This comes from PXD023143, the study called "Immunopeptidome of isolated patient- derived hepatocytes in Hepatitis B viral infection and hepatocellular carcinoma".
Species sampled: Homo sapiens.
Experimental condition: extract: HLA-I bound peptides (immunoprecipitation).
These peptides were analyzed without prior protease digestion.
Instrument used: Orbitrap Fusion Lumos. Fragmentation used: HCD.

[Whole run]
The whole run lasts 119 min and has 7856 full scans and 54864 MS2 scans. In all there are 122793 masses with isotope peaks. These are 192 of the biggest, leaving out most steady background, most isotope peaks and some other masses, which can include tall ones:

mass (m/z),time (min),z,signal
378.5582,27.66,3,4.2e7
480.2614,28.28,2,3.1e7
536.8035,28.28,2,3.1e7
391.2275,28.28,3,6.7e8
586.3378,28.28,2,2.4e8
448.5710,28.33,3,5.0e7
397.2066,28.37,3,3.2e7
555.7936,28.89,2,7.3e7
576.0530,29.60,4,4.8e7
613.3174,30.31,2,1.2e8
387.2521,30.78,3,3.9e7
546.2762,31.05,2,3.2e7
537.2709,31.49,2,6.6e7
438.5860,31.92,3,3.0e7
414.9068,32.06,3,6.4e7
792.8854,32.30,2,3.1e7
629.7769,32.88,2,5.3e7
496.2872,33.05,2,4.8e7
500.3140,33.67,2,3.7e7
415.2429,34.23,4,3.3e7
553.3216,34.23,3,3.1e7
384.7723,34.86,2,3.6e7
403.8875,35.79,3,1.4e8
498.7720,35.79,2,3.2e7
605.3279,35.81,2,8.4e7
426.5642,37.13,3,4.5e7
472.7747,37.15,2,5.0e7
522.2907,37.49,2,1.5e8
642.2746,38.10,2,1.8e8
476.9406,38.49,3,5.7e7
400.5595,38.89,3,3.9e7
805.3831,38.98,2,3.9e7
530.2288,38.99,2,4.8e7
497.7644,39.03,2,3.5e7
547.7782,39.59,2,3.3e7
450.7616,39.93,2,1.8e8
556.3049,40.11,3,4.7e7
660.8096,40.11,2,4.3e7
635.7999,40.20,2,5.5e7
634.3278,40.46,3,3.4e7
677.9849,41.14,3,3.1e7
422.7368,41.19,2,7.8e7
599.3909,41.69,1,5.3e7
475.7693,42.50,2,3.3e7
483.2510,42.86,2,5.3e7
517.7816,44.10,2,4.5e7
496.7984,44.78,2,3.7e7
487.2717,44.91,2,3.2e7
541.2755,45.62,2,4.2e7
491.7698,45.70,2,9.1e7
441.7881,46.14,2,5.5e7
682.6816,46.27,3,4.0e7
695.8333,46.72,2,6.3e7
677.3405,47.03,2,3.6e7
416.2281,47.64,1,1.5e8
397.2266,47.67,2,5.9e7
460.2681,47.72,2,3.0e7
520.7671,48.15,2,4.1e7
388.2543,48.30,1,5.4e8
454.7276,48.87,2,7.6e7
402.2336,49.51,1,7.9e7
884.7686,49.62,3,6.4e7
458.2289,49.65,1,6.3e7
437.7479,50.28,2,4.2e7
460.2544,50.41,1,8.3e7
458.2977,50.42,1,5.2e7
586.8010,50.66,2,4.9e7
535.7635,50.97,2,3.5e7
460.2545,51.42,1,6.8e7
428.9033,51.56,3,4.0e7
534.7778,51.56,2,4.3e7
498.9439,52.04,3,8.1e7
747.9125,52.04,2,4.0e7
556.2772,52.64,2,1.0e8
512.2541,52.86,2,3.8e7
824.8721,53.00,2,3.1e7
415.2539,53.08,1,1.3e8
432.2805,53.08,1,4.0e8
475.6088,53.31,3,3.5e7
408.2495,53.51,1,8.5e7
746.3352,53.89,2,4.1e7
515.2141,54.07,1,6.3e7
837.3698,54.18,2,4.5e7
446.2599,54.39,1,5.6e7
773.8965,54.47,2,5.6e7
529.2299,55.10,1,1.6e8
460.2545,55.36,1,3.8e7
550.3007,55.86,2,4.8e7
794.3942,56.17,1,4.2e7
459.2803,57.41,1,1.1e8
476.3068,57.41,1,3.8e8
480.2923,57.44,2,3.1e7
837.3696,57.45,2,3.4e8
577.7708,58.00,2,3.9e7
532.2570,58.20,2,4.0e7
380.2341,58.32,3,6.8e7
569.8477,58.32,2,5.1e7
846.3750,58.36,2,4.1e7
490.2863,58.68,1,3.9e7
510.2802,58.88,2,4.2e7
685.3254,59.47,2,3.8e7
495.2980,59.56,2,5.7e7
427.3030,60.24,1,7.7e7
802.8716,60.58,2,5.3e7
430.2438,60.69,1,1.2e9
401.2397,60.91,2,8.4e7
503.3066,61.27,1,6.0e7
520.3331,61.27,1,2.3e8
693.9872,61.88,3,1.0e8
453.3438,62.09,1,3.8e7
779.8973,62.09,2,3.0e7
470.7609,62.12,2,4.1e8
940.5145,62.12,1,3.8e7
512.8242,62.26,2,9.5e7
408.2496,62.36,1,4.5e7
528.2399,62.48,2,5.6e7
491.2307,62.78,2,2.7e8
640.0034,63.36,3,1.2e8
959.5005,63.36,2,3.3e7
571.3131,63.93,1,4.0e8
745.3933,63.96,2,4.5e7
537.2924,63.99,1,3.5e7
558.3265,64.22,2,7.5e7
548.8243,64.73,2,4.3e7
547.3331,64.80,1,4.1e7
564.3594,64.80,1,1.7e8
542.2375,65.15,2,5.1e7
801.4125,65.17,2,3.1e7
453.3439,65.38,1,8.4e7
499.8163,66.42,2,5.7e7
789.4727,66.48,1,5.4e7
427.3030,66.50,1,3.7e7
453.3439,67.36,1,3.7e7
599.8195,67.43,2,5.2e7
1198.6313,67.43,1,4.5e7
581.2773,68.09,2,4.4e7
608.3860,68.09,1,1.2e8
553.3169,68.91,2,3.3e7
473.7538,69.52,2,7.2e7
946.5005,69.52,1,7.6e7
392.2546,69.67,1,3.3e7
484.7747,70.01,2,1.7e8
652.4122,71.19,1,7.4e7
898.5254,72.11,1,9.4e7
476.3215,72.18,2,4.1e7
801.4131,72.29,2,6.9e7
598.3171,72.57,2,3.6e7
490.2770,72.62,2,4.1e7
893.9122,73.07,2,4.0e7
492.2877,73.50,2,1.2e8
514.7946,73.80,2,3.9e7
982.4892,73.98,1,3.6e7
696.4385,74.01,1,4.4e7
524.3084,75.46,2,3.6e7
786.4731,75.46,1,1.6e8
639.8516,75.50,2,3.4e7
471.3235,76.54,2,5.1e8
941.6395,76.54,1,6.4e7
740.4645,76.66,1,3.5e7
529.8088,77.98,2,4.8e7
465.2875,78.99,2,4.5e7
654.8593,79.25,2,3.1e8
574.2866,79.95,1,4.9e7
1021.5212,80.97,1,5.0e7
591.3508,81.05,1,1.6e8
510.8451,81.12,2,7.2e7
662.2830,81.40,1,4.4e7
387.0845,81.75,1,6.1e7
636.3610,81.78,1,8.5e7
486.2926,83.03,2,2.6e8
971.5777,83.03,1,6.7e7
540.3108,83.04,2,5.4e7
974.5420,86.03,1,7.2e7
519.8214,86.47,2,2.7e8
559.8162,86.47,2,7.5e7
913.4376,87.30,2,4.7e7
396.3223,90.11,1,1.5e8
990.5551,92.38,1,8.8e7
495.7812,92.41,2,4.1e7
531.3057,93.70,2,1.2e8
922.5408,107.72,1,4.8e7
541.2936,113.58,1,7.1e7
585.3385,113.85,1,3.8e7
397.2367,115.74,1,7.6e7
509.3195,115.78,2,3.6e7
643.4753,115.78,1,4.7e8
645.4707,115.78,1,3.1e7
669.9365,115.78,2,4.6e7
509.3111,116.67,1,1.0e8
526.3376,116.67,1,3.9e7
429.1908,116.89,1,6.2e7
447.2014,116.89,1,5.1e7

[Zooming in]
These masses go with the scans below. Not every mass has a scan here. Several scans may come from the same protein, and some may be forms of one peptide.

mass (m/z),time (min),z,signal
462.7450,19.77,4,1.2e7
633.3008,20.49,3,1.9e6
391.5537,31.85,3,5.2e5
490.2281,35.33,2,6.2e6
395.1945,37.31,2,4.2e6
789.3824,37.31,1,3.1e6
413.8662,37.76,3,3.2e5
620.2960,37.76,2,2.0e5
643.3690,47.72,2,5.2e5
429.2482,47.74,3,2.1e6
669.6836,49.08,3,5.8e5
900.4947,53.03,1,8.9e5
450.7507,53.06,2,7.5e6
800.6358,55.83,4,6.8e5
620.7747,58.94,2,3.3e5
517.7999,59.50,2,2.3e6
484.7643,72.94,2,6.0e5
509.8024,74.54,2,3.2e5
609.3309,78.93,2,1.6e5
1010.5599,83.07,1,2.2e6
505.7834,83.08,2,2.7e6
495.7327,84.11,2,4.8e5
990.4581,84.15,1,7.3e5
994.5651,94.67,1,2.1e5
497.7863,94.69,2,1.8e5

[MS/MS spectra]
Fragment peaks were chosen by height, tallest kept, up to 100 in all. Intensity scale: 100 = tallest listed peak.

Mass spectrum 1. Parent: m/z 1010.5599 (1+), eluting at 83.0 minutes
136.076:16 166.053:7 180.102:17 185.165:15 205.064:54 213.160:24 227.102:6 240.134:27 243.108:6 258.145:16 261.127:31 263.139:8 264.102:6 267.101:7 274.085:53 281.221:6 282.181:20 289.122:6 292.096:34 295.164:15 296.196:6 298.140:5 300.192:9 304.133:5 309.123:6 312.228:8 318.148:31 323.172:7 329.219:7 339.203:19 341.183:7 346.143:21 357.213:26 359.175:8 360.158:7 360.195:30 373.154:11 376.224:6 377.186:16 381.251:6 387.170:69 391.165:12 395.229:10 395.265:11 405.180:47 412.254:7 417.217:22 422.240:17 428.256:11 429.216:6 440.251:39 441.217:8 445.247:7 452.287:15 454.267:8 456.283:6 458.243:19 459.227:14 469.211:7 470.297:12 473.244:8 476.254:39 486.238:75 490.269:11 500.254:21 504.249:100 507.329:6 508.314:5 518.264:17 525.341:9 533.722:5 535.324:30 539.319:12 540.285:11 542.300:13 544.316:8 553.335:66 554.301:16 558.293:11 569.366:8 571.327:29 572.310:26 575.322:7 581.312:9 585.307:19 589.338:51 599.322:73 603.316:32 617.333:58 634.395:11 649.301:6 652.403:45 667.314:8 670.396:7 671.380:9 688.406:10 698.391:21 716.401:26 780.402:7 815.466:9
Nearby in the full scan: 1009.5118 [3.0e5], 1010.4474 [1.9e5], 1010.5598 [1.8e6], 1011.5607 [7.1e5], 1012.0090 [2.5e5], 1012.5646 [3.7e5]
Peak assignments:
295.164 → y2
213.160 → b2
360.195 → b3
417.217 → b4
504.249 → b5
617.333 → b6
716.401 → b7
376.224 → y3-H2O
780.402 → y7-H2O
296.196 → b3-CH4SO
440.251 → b5-CH4SO
486.238 → b5-H2O
553.335 → b6-CH4SO
599.322 → b6-H2O
652.403 → b7-CH4SO
698.391 → b7-H2O
815.466 → b8-CH4SO
185.165 → a2
476.254 → a5
589.338 → a6
688.406 → a7
240.134 → int GSL-H2O
258.145 → int GSL
274.085 → int M(+15.99)GS-H2O
282.181 → int SLV-H2O
292.096 → int M(+15.99)GS
300.192 → int SLV
318.148 → int LM(+15.99)G
357.213 → int GSLV
405.180 → int LM(+15.99)GS
136.076 → Y immonium
Assignment: VLM(+15.99)GSLVYL (confidence 99%)

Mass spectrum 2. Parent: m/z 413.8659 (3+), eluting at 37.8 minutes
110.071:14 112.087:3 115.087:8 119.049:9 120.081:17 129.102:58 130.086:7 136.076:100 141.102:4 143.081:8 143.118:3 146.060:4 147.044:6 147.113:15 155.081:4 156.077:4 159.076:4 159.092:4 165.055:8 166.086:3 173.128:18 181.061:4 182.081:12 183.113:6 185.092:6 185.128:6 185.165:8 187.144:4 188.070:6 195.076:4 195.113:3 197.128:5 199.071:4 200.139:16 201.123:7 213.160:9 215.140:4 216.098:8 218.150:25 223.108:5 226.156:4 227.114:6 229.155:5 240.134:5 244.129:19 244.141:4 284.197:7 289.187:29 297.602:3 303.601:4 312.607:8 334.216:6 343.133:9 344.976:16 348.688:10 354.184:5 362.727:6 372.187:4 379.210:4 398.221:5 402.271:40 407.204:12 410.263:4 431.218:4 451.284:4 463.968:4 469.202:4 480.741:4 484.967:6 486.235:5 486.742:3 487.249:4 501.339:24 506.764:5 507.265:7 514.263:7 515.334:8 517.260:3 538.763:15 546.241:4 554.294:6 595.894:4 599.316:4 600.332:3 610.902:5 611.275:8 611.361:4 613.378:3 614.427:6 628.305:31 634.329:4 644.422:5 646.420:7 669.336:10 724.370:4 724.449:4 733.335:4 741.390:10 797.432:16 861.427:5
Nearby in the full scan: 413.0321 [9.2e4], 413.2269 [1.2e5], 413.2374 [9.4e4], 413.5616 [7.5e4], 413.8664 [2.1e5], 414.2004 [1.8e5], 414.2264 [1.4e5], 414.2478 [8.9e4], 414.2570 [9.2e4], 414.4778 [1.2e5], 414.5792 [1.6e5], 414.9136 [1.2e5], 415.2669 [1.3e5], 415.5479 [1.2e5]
Peak assignments:
182.081 → y1
733.335 → y5
861.427 → y6
431.218 → y6^2
538.763 → y8^2
669.336 → y5-CH4SO
797.432 → y6-CH4SO
506.764 → y8-CH4SO^2
223.108 → a2
112.087 → R-NH3 immonium
120.081 → F immonium
136.076 → Y immonium
Assignment: YSQKM(+15.99)RFTY (confidence 95%)
Probable second peptide in the scan: AAKDGANIVIAAK/3 at m/z 414.58, with b2 143.081, y1 147.113, y2 218.150, y3 289.187, y4 402.271, y5 501.339, b6 514.263, y6 614.427, b7 628.305, b8 741.390

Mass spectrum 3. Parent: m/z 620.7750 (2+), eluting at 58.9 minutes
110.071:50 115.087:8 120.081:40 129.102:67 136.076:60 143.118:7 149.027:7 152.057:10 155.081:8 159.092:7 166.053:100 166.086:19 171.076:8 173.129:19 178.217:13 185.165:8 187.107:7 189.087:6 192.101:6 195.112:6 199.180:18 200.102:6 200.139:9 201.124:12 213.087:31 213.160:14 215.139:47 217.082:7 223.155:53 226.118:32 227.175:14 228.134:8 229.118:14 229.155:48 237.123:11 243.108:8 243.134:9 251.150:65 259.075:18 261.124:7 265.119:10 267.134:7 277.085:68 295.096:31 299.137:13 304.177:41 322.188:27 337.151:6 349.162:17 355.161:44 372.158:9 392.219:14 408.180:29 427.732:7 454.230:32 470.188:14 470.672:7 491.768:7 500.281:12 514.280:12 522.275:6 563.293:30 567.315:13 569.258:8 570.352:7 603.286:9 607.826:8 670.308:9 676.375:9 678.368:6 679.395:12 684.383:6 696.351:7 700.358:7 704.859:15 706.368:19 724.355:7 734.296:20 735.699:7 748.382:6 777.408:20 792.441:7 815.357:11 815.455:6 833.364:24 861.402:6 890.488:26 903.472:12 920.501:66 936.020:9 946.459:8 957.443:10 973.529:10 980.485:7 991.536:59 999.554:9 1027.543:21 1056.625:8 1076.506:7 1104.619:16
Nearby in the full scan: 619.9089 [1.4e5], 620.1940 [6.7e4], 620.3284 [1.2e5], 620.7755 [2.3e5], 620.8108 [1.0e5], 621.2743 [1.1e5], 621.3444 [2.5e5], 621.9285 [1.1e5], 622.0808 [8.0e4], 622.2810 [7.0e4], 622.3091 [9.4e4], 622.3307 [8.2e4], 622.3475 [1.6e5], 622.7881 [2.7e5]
Peak assignments:
166.053 → y1
295.096 → y2
408.180 → y3
861.402 → y7
265.119 → b2
734.296 → b6
833.364 → b7
946.459 → b8
277.085 → y2-H2O
815.357 → b7-H2O
237.123 → a2
337.151 → int PQE-H2O
355.161 → int PQE
454.230 → int PQEV
470.188 → int DPQE
567.315 → int PQEVL
136.076 → Y immonium
Assignment: YTDPQEVLEM(+15.99) (confidence 99%)

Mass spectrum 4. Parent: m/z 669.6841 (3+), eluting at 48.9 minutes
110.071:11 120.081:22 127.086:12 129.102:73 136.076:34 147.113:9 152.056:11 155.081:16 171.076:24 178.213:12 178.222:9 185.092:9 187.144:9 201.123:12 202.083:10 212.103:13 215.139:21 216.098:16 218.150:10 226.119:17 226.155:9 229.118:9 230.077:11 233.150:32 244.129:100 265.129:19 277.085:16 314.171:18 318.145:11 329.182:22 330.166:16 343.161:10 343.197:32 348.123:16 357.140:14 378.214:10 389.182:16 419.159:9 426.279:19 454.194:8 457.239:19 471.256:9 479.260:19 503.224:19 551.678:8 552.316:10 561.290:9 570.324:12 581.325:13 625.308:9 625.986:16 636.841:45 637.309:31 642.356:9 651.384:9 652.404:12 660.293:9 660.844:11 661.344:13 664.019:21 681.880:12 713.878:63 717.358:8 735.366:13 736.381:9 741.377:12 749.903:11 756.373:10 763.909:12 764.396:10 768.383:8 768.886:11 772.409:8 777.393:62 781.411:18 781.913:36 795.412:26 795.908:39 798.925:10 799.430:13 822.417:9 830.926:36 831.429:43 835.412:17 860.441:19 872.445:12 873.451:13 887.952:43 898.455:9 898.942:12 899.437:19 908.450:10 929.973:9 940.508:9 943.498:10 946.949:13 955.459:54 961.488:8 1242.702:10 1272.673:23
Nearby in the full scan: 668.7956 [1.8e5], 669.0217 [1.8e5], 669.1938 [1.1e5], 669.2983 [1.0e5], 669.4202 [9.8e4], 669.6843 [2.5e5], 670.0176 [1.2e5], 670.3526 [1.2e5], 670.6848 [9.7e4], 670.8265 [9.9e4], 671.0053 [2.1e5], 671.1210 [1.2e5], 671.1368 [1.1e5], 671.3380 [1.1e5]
Peak assignments:
233.150 → y2
735.366 → y7
277.085 → b2
348.123 → b3
419.159 → b4
1272.673 → b11
636.841 → b11^2
713.878 → b13^2
795.412 → b14^2
830.926 → b15^2
887.952 → b16^2
215.139 → y2-H2O
329.182 → y3-H2O
330.166 → y3-NH3
717.358 → y7-H2O
822.417 → b15-NH3^2
318.145 → int PGY
343.197 → int IQT
389.182 → int PGYA
471.256 → int IQTQ
503.224 → int PGYAN
136.076 → Y immonium
795.908 → b14^2 13C
831.429 → b15^2 13C
Assignment: M(+15.99)EAAKVRIQTQPGYANTL (confidence 90%)

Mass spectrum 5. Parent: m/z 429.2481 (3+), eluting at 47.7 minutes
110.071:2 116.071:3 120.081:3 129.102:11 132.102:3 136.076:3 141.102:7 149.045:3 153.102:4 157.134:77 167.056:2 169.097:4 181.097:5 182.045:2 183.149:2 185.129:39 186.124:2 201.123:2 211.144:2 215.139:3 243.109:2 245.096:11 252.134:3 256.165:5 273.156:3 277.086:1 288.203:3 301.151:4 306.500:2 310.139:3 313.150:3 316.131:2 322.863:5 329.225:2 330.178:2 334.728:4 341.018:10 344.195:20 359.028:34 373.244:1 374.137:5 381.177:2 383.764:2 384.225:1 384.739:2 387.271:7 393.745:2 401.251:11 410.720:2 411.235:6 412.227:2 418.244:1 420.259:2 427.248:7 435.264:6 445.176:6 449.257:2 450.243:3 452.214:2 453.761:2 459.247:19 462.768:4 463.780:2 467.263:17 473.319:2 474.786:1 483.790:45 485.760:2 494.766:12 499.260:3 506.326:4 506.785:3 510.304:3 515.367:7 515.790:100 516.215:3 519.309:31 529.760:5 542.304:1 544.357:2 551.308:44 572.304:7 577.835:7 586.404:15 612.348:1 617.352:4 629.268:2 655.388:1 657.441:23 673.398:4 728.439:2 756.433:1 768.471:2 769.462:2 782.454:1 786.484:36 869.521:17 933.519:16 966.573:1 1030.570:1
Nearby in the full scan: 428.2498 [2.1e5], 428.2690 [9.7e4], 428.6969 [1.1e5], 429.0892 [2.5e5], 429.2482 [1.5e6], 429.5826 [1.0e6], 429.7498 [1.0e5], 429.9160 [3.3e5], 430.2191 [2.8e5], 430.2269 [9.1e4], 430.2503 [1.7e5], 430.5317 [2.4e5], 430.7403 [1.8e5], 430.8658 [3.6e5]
Peak assignments:
132.102 → y1
288.203 → y2
387.271 → y3
515.367 → y4
586.404 → y5
657.441 → y6
329.225 → y6^2
786.484 → y7
393.745 → y7^2
933.519 → y8
467.263 → y8^2
1030.570 → y9
515.790 → y9^2
344.195 → y9^3
551.308 → y10^2
185.129 → b2
256.165 → b3
768.471 → y7-H2O
769.462 → y7-NH3
384.739 → y7-H2O^2
869.521 → y8-CH4SO
435.264 → y8-CH4SO^2
966.573 → y9-CH4SO
483.790 → y9-CH4SO^2
506.785 → y9-H2O^2
519.309 → y10-CH4SO^2
542.304 → y10-H2O^2
157.134 → a2
141.102 → int AP-CO
169.097 → int AP
245.096 → int PM(+15.99)
277.086 → int M(+15.99)E
316.131 → int APM(+15.99)
374.137 → int PM(+15.99)E
445.176 → int APM(+15.99)E
516.215 → int PM(+15.99)EAA
Assignment: ALAPM(+15.99)EAAKVRI (confidence 99%)

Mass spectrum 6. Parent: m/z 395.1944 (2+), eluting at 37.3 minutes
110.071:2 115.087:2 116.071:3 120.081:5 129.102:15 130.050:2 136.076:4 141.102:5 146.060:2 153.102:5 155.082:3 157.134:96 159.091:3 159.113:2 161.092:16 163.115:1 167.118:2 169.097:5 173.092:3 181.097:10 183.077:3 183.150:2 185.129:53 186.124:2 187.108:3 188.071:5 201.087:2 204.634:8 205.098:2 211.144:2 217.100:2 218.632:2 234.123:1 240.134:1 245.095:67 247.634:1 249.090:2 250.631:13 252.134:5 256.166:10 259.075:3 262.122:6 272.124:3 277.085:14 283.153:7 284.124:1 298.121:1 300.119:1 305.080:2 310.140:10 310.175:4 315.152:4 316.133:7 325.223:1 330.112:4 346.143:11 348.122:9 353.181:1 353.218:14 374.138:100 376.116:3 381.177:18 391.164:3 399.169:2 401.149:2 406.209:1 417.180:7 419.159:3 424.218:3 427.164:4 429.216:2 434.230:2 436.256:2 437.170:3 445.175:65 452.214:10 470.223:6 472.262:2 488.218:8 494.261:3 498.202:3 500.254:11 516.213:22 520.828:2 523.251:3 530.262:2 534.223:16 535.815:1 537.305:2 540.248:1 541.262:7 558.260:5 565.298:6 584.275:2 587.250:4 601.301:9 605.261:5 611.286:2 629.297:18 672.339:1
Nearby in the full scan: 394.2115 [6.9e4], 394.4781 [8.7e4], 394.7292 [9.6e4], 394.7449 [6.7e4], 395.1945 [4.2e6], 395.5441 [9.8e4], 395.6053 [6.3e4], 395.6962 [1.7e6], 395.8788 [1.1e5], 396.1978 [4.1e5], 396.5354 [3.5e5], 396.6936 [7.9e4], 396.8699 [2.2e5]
Relative to scan 5, this peptide measures about 496.35 Da lighter. The peaks in common include that scan's b2 and b3. Moved by the same mass: that scan's y6 to 161.092 (y2 here), y8 to 437.170 (y4 here), y9 to 534.223 (y5 here).
Peak assignments:
161.092 → y2
437.170 → y4
534.223 → y5
605.261 → y6
185.129 → b2
256.166 → b3
353.218 → b4
500.254 → b5
629.297 → b6
272.124 → y3-H2O
419.159 → y4-H2O
470.223 → y5-CH4SO
516.213 → y5-H2O
541.262 → y6-CH4SO
587.250 → y6-H2O
167.118 → b2-H2O
436.256 → b5-CH4SO
565.298 → b6-CH4SO
611.286 → b6-H2O
157.134 → a2
325.223 → a4
472.262 → a5
601.301 → a6
316.133 → int APM(+15.99)
330.112 → int M(+15.99)EA-H2O
348.122 → int M(+15.99)EA
374.138 → int PM(+15.99)E
429.216 → int LAPM(+15.99)
445.175 → int APM(+15.99)E
Assignment: ALAPM(+15.99)EAA (confidence 99%)

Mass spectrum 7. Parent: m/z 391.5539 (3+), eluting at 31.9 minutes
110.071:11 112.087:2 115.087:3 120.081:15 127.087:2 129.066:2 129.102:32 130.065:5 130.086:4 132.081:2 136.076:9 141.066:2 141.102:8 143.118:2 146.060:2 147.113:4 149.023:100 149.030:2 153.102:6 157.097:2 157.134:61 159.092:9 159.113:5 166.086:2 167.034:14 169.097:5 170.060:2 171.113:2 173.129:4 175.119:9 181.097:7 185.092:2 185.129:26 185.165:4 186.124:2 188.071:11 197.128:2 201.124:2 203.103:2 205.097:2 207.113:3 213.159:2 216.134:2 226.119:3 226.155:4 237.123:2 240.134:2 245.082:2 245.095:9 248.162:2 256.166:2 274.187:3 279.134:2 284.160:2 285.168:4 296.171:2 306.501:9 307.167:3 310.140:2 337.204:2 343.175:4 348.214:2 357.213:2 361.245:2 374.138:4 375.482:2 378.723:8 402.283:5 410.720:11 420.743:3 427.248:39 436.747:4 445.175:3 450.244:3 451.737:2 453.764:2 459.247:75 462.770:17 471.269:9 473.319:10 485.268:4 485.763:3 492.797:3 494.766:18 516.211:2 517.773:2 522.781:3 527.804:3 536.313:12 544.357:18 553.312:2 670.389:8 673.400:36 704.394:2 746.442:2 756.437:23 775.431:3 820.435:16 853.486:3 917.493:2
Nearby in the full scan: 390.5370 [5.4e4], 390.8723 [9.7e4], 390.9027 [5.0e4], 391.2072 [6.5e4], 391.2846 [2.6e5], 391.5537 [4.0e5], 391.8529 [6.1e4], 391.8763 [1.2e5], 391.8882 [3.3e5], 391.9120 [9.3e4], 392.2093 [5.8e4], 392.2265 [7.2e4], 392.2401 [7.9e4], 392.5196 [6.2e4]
Compared with scan 5, this peptide measures about 113.08 Da lighter. Recurring here: scan 5's b2 and b3. Shifted by that mass: that scan's y2 to 175.119 (y1 here), y3 to 274.187 (y2 here), y4 to 402.283 (y3 here), y5 to 473.319 (y4 here), y6 to 544.357 (y5 here).
Peak assignments:
175.119 → y1
274.187 → y2
402.283 → y3
473.319 → y4
544.357 → y5
673.400 → y6
337.204 → y6^2
820.435 → y7
410.720 → y7^2
917.493 → y8
459.247 → y8^2
306.501 → y8^3
494.766 → y9^2
185.129 → b2
256.166 → b3
756.437 → y7-CH4SO
378.723 → y7-CH4SO^2
853.486 → y8-CH4SO
427.248 → y8-CH4SO^2
462.770 → y9-CH4SO^2
485.763 → y9-H2O^2
157.134 → a2
374.138 → int PM(+15.99)E
445.175 → int APM(+15.99)E
516.211 → int PM(+15.99)EAA
112.087 → R-NH3 immonium
Assignment: ALAPM(+15.99)EAAKVR (confidence 99%)

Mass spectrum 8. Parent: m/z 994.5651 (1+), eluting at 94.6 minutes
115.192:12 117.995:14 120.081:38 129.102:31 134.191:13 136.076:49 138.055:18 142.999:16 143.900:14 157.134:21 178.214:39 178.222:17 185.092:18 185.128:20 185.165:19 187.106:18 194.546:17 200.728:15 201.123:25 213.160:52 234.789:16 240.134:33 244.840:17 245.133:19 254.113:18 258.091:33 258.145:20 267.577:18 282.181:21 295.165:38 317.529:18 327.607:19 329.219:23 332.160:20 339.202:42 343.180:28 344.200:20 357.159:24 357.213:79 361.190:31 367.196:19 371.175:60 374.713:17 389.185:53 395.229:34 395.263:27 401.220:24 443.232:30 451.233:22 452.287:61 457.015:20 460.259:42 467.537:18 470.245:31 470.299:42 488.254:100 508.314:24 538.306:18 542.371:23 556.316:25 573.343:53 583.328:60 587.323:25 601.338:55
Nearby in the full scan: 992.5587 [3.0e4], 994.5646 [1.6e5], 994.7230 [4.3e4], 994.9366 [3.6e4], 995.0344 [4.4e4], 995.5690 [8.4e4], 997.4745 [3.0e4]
Compared with scan 1, the neutral mass is about 15.99 Da lighter. Recurring here: scan 1's b2 and y2. Shifted by that mass: that scan's b3 to 344.200, b4 to 401.220, b5 to 488.254, b6 to 601.338.
Peak assignments:
295.165 → y2
213.160 → b2
344.200 → b3
401.220 → b4
488.254 → b5
601.338 → b6
470.245 → b5-H2O
583.328 → b6-H2O
185.165 → a2
460.259 → a5
573.343 → a6
240.134 → int GSL-H2O
258.145 → int GSL
357.213 → int GSLV
389.185 → int LMGS
136.076 → Y immonium
Assignment: VLMGSLVYL (confidence 95%)

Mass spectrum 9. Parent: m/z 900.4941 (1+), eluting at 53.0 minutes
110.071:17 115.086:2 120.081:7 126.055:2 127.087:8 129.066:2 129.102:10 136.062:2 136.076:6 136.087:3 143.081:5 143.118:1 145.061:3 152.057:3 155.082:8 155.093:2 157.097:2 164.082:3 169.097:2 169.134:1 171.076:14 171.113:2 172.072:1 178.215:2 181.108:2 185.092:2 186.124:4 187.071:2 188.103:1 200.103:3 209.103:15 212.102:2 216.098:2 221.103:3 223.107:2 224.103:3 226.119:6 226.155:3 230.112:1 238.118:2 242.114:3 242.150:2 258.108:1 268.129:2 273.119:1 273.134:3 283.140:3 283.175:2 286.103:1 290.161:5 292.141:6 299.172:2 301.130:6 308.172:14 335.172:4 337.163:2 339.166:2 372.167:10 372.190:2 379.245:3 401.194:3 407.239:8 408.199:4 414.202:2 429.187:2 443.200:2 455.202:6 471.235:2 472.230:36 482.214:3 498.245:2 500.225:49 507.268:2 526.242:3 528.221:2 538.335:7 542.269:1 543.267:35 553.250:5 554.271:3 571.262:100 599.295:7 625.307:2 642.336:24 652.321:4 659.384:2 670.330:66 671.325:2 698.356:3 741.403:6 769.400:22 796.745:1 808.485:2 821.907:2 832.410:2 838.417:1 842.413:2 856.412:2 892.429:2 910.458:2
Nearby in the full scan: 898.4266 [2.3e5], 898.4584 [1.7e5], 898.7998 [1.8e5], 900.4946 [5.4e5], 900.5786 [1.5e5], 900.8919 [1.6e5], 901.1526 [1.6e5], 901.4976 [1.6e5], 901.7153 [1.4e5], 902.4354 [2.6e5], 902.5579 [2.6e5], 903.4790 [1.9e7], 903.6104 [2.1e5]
Peak assignments:
538.335 → y5
129.066 → b2
200.103 → b3
500.225 → b5
571.262 → b6
670.330 → b7
769.400 → b8
482.214 → b5-H2O
553.250 → b6-H2O
652.321 → b7-H2O
472.230 → a5
543.267 → a6
642.336 → a7
741.403 → a8
143.118 → int AV-CO
171.113 → int AV
181.108 → int HA-CO
209.103 → int HA
273.134 → int YH-CO
301.130 → int YH
308.172 → int HAV
372.167 → int AYH
407.239 → int HAVV
429.187 → int GAYH
443.200 → int AYHA
471.235 → int YHAV
110.071 → H immonium
136.076 → Y immonium
Assignment: AGAYHAVVL (confidence 99%)

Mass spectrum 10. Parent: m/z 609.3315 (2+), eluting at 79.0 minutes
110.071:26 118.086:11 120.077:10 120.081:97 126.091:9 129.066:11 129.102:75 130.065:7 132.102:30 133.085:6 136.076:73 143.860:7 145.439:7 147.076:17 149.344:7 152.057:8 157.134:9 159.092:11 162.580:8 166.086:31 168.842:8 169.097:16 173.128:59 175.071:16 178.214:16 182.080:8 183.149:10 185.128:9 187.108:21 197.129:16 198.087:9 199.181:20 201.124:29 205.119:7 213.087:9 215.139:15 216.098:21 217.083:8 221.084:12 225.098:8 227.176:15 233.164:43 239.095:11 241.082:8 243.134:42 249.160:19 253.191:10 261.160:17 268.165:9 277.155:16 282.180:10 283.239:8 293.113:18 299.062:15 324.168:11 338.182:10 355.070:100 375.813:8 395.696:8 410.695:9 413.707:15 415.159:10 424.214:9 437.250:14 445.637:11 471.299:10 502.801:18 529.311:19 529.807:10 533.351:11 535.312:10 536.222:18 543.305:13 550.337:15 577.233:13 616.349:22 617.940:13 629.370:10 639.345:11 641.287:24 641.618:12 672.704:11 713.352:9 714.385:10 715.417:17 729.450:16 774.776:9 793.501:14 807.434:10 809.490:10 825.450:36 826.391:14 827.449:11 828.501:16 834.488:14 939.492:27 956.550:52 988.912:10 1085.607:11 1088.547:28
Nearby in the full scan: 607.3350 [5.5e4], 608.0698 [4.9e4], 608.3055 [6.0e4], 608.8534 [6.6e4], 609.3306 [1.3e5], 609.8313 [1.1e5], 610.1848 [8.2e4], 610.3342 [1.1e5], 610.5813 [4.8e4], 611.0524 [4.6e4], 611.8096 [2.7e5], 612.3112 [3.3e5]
Peak assignments:
166.086 → y1
529.311 → y4
616.349 → y5
715.417 → y6
828.501 → y7
956.550 → y8
175.071 → b2
826.391 → b8
413.707 → b8^2
939.492 → b9
261.160 → y2-H2O
147.076 → a2
324.168 → int VSH
338.182 → int SHL
437.250 → int LVSH
110.071 → H immonium
120.081 → F immonium
Assignment: SSSQLVSHLLF (confidence 99%)

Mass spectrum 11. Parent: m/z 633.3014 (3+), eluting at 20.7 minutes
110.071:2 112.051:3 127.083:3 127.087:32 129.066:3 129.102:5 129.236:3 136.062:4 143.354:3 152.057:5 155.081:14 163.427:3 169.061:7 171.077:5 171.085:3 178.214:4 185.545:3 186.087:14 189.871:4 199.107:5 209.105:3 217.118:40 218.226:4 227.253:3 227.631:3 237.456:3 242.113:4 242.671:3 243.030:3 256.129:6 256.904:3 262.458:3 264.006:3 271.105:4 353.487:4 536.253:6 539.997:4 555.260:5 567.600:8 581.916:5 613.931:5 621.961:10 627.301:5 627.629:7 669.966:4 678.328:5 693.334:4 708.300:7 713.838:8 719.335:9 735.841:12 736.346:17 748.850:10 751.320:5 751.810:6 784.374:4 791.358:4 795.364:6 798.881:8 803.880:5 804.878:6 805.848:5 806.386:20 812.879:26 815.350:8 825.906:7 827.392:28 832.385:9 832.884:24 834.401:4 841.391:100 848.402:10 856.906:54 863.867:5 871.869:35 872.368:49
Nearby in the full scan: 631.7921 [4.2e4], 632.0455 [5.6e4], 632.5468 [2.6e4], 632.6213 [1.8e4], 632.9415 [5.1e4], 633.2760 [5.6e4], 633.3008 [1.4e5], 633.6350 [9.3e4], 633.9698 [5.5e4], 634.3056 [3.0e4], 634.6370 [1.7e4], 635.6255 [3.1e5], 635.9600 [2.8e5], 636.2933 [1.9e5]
Peak assignments: none
Assignment: none found

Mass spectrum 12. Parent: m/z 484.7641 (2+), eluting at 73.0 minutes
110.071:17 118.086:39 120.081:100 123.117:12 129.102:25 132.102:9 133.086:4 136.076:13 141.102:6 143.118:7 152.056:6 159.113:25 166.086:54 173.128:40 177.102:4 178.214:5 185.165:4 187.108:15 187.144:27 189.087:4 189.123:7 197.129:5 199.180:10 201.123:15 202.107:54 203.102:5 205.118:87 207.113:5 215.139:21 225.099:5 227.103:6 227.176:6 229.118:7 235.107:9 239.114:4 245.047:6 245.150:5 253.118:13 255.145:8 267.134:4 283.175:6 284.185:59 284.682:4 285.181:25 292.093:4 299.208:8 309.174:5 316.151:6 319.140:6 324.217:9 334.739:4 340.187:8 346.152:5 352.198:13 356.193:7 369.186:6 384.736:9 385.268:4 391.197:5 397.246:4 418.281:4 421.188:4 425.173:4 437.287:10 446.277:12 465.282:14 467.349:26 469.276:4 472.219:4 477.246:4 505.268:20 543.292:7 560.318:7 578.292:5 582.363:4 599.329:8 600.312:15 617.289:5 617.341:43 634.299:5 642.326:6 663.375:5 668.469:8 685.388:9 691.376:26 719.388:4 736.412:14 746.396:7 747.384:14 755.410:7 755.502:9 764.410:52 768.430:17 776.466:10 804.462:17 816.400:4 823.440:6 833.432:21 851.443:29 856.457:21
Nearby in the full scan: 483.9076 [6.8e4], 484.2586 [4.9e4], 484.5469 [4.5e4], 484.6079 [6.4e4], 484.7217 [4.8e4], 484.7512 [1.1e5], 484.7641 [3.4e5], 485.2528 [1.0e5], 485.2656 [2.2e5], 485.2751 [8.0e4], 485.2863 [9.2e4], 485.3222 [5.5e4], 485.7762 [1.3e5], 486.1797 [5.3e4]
Peak assignments:
118.086 → y1
205.118 → y2
299.208 → b3
446.277 → b4
560.318 → b5
617.341 → b6
309.174 → b6^2
764.410 → b7
851.443 → b8
187.108 → y2-H2O
391.197 → y4-H2O
543.292 → b5-NH3
599.329 → b6-H2O
600.312 → b6-NH3
746.396 → b7-H2O
747.384 → b7-NH3
833.432 → b8-H2O
418.281 → a4
736.412 → a7
319.140 → int FNG
120.081 → F immonium
Assignment: KGIFNGFSV (confidence 99%)

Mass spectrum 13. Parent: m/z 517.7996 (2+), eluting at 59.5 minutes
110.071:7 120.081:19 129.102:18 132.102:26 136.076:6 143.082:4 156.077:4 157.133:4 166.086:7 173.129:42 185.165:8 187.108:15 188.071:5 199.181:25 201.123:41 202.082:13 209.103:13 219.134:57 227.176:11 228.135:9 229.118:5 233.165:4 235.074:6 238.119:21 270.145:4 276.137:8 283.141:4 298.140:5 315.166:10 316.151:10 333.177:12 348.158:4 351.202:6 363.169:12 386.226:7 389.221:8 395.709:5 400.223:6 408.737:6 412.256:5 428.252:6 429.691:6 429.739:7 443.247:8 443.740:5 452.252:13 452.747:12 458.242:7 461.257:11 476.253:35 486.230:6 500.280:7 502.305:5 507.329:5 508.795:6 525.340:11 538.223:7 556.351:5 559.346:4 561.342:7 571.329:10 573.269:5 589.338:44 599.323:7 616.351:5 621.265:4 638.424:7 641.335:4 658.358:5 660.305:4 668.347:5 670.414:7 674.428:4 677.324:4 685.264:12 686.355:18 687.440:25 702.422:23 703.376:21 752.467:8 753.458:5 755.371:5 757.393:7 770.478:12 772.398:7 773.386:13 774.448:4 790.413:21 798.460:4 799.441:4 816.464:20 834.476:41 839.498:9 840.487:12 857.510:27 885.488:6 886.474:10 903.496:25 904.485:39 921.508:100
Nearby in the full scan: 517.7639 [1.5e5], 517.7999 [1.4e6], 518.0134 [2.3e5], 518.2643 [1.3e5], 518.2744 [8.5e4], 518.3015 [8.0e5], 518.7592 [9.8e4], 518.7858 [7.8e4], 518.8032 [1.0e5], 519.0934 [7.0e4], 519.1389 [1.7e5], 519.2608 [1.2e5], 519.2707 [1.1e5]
Peak assignments:
132.102 → y1
219.134 → y2
333.177 → y3
559.346 → y5
687.440 → y6
834.476 → y7
921.508 → y8
461.257 → y8^2
201.123 → b2
348.158 → b3
476.253 → b4
589.338 → b5
702.422 → b6
816.464 → b7
408.737 → b7^2
903.496 → b8
452.252 → b8^2
315.166 → y3-H2O
316.151 → y3-NH3
428.252 → y4-H2O
670.414 → y6-NH3
770.478 → y7-CH4SO
857.510 → y8-CH4SO
904.485 → y8-NH3
452.747 → y8-NH3^2
412.256 → b4-CH4SO
458.242 → b4-H2O
525.340 → b5-CH4SO
571.329 → b5-H2O
638.424 → b6-CH4SO
752.467 → b7-CH4SO
798.460 → b7-H2O
799.441 → b7-NH3
400.223 → b7-NH3^2
839.498 → b8-CH4SO
885.488 → b8-H2O
886.474 → b8-NH3
443.247 → b8-H2O^2
443.740 → b8-NH3^2
173.129 → a2
561.342 → a5
674.428 → a6
508.795 → precursor-H2O^2
199.181 → int IL-CO
202.082 → int NS
227.176 → int IL
228.135 → int LN
235.074 → int SM(+15.99)
276.137 → int M(+15.99)K
363.169 → int SM(+15.99)K
389.221 → int M(+15.99)KI
502.305 → int M(+15.99)KIL
Assignment: ISM(+15.99)KILNSL (confidence 99%)

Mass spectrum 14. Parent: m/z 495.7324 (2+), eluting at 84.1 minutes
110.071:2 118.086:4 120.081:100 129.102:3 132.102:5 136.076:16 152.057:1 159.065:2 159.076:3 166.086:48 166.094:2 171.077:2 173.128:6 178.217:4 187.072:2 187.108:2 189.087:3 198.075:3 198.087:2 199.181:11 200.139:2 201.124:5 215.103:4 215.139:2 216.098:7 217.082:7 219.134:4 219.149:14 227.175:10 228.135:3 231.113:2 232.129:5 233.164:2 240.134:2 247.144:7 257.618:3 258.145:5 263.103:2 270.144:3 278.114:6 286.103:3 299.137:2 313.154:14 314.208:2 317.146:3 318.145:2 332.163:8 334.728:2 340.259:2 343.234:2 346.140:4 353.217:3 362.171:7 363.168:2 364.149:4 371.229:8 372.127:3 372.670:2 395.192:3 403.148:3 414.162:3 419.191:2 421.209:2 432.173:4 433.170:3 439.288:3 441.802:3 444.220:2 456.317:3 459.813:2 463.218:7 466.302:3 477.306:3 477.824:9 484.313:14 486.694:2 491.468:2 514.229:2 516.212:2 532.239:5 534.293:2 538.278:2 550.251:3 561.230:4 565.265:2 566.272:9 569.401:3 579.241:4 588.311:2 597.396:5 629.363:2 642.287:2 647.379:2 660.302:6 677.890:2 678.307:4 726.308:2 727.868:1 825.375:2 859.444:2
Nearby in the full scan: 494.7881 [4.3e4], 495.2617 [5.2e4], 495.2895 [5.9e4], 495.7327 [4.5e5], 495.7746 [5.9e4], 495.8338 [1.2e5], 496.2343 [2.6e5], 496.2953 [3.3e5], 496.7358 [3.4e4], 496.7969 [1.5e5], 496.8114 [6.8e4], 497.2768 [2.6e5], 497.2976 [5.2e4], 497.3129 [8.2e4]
Peak assignments:
166.086 → y1
313.154 → y2
247.144 → b2
362.171 → b3
463.218 → b4
550.251 → b5
678.307 → b6
825.375 → b7
726.308 → y6-H2O
532.239 → b5-H2O
660.302 → b6-H2O
219.149 → a2
171.077 → int TS-H2O
189.087 → int TS
198.087 → int SQ-H2O
216.098 → int SQ
217.082 → int DT
263.103 → int FD
299.137 → int TSQ-H2O
317.146 → int TSQ
346.140 → int FDT-H2O
363.168 → int SQF
364.149 → int FDT
432.173 → int DTSQ
120.081 → F immonium
Assignment: VFDTSQFF (confidence 99%)

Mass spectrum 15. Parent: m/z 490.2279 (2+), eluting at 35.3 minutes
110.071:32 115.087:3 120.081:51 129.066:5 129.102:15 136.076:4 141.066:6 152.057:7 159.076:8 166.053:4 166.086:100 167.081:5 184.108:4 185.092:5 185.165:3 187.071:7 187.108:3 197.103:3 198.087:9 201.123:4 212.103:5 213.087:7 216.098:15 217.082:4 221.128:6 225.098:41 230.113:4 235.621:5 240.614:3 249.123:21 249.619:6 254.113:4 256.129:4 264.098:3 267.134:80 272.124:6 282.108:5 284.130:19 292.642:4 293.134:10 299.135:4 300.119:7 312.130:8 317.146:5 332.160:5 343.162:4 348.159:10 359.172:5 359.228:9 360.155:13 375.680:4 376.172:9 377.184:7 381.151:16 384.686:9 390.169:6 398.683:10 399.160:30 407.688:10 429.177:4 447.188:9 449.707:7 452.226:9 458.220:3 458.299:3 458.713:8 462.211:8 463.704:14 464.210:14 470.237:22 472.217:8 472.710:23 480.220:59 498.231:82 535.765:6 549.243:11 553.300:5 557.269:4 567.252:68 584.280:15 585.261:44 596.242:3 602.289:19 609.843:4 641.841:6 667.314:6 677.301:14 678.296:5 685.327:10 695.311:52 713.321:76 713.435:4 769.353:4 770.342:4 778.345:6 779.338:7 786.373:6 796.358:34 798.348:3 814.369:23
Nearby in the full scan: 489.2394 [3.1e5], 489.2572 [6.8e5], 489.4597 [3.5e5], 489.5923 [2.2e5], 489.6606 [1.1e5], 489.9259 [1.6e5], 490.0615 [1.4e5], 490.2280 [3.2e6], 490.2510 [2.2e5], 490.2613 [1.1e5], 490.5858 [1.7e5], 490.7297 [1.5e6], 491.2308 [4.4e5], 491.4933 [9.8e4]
Peak assignments:
166.086 → y1
267.134 → y2
225.098 → b2
312.130 → b3
399.160 → b4
498.231 → b5
249.619 → b5^2
585.261 → b6
293.134 → b6^2
713.321 → b7
814.369 → b8
407.688 → b8^2
249.123 → y2-H2O
377.184 → y3-H2O
464.210 → y4-H2O
381.151 → b4-H2O
480.220 → b5-H2O
240.614 → b5-H2O^2
567.252 → b6-H2O
695.311 → b7-H2O
348.159 → b7-H2O^2
796.358 → b8-H2O
398.683 → b8-H2O^2
197.103 → a2
470.237 → a5
557.269 → a6
685.327 → a7
786.373 → a8
187.108 → int SV
198.087 → int SQ-H2O
212.103 → int QT-H2O
216.098 → int SQ
230.113 → int QT
299.135 → int SQT-H2O
317.146 → int SQT
110.071 → H immonium
120.081 → F immonium
Assignment: HSSSVSQTF (confidence 99%)

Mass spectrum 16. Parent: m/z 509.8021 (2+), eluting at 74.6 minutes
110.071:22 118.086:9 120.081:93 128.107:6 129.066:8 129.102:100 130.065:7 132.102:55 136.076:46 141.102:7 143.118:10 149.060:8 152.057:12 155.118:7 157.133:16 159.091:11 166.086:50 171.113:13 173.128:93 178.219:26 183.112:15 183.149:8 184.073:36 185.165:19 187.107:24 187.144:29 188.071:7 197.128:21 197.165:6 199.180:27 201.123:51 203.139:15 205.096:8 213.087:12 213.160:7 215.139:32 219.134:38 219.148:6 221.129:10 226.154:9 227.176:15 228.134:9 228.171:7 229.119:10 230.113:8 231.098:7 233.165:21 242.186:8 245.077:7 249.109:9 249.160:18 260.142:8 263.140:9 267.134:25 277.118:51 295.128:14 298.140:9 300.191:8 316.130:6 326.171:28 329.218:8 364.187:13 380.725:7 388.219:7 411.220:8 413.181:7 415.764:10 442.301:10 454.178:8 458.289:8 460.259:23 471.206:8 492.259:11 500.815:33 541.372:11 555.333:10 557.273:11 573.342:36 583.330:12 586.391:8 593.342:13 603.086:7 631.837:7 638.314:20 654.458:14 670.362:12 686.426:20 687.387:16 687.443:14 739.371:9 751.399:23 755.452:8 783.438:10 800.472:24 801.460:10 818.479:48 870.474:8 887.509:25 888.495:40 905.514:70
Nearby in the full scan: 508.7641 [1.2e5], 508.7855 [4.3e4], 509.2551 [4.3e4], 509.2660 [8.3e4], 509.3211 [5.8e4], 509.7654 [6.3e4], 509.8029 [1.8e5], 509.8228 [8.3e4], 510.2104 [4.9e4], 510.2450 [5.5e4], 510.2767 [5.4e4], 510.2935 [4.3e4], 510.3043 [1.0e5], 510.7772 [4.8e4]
Compared with scan 13, the neutral mass is about 16.00 Da lighter. Shared peaks include that scan's b2, y1, y2 and y6. Shifted by that mass: scan 13's b4 to 460.259, b5 to 573.342, b6 to 686.426, b7 to 800.472, b8 to 887.509.
Peak assignments:
132.102 → y1
219.134 → y2
687.443 → y6
818.479 → y7
905.514 → y8
201.123 → b2
460.259 → b4
573.342 → b5
686.426 → b6
800.472 → b7
887.509 → b8
801.460 → y7-NH3
888.495 → y8-NH3
183.112 → b2-H2O
555.333 → b5-H2O
783.438 → b7-NH3
870.474 → b8-NH3
173.128 → a2
Assignment: ISMKILNSL (confidence 99%)

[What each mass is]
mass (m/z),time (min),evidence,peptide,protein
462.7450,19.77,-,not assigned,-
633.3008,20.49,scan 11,not assigned,-
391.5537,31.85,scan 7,ALAPM(+15.99)EAAKVR,SLC25A3
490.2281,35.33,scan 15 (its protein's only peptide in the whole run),HSSSVSQTF,GATA4 (rests on one peptide)
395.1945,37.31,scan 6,ALAPM(+15.99)EAA,SLC25A3
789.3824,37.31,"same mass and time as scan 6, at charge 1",ALAPM(+15.99)EAA,SLC25A3
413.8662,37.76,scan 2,YSQKM(+15.99)RFTY,CYB5R1
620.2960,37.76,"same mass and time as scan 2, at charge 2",YSQKM(+15.99)RFTY,CYB5R1
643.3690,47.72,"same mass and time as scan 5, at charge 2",ALAPM(+15.99)EAAKVRI,SLC25A3
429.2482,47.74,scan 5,ALAPM(+15.99)EAAKVRI,SLC25A3
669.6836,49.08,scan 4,M(+15.99)EAAKVRIQTQPGYANTL,SLC25A3
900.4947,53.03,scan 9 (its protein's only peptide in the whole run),AGAYHAVVL,DUSP1 (rests on one peptide)
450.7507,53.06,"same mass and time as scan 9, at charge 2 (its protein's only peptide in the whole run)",AGAYHAVVL,DUSP1 (rests on one peptide)
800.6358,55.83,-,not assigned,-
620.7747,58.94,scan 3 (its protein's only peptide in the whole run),YTDPQEVLEM(+15.99),ADD2 (rests on one peptide)
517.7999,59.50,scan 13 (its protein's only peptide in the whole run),ISM(+15.99)KILNSL,DDX46 (rests on one peptide)
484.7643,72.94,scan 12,KGIFNGFSV,SLC25A3
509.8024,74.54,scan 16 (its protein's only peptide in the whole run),ISMKILNSL,DDX46 (rests on one peptide)
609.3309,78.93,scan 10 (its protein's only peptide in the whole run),SSSQLVSHLLF,ZFYVE26 (rests on one peptide)
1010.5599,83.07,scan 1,VLM(+15.99)GSLVYL,RMND5A
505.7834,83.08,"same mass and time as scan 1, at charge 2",VLM(+15.99)GSLVYL,RMND5A
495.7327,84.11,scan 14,VFDTSQFF,IRF8
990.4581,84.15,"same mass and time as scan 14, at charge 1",VFDTSQFF,IRF8
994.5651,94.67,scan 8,VLMGSLVYL,RMND5A
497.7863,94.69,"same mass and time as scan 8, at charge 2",VLMGSLVYL,RMND5A

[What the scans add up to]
- Scans 4, 5, 6, 7 and 12: 5 peptides of Solute carrier family 25 member 3 (SLC25A3, Q00325). These scans cover residues 101-109 and 179-200 of its 362 residues.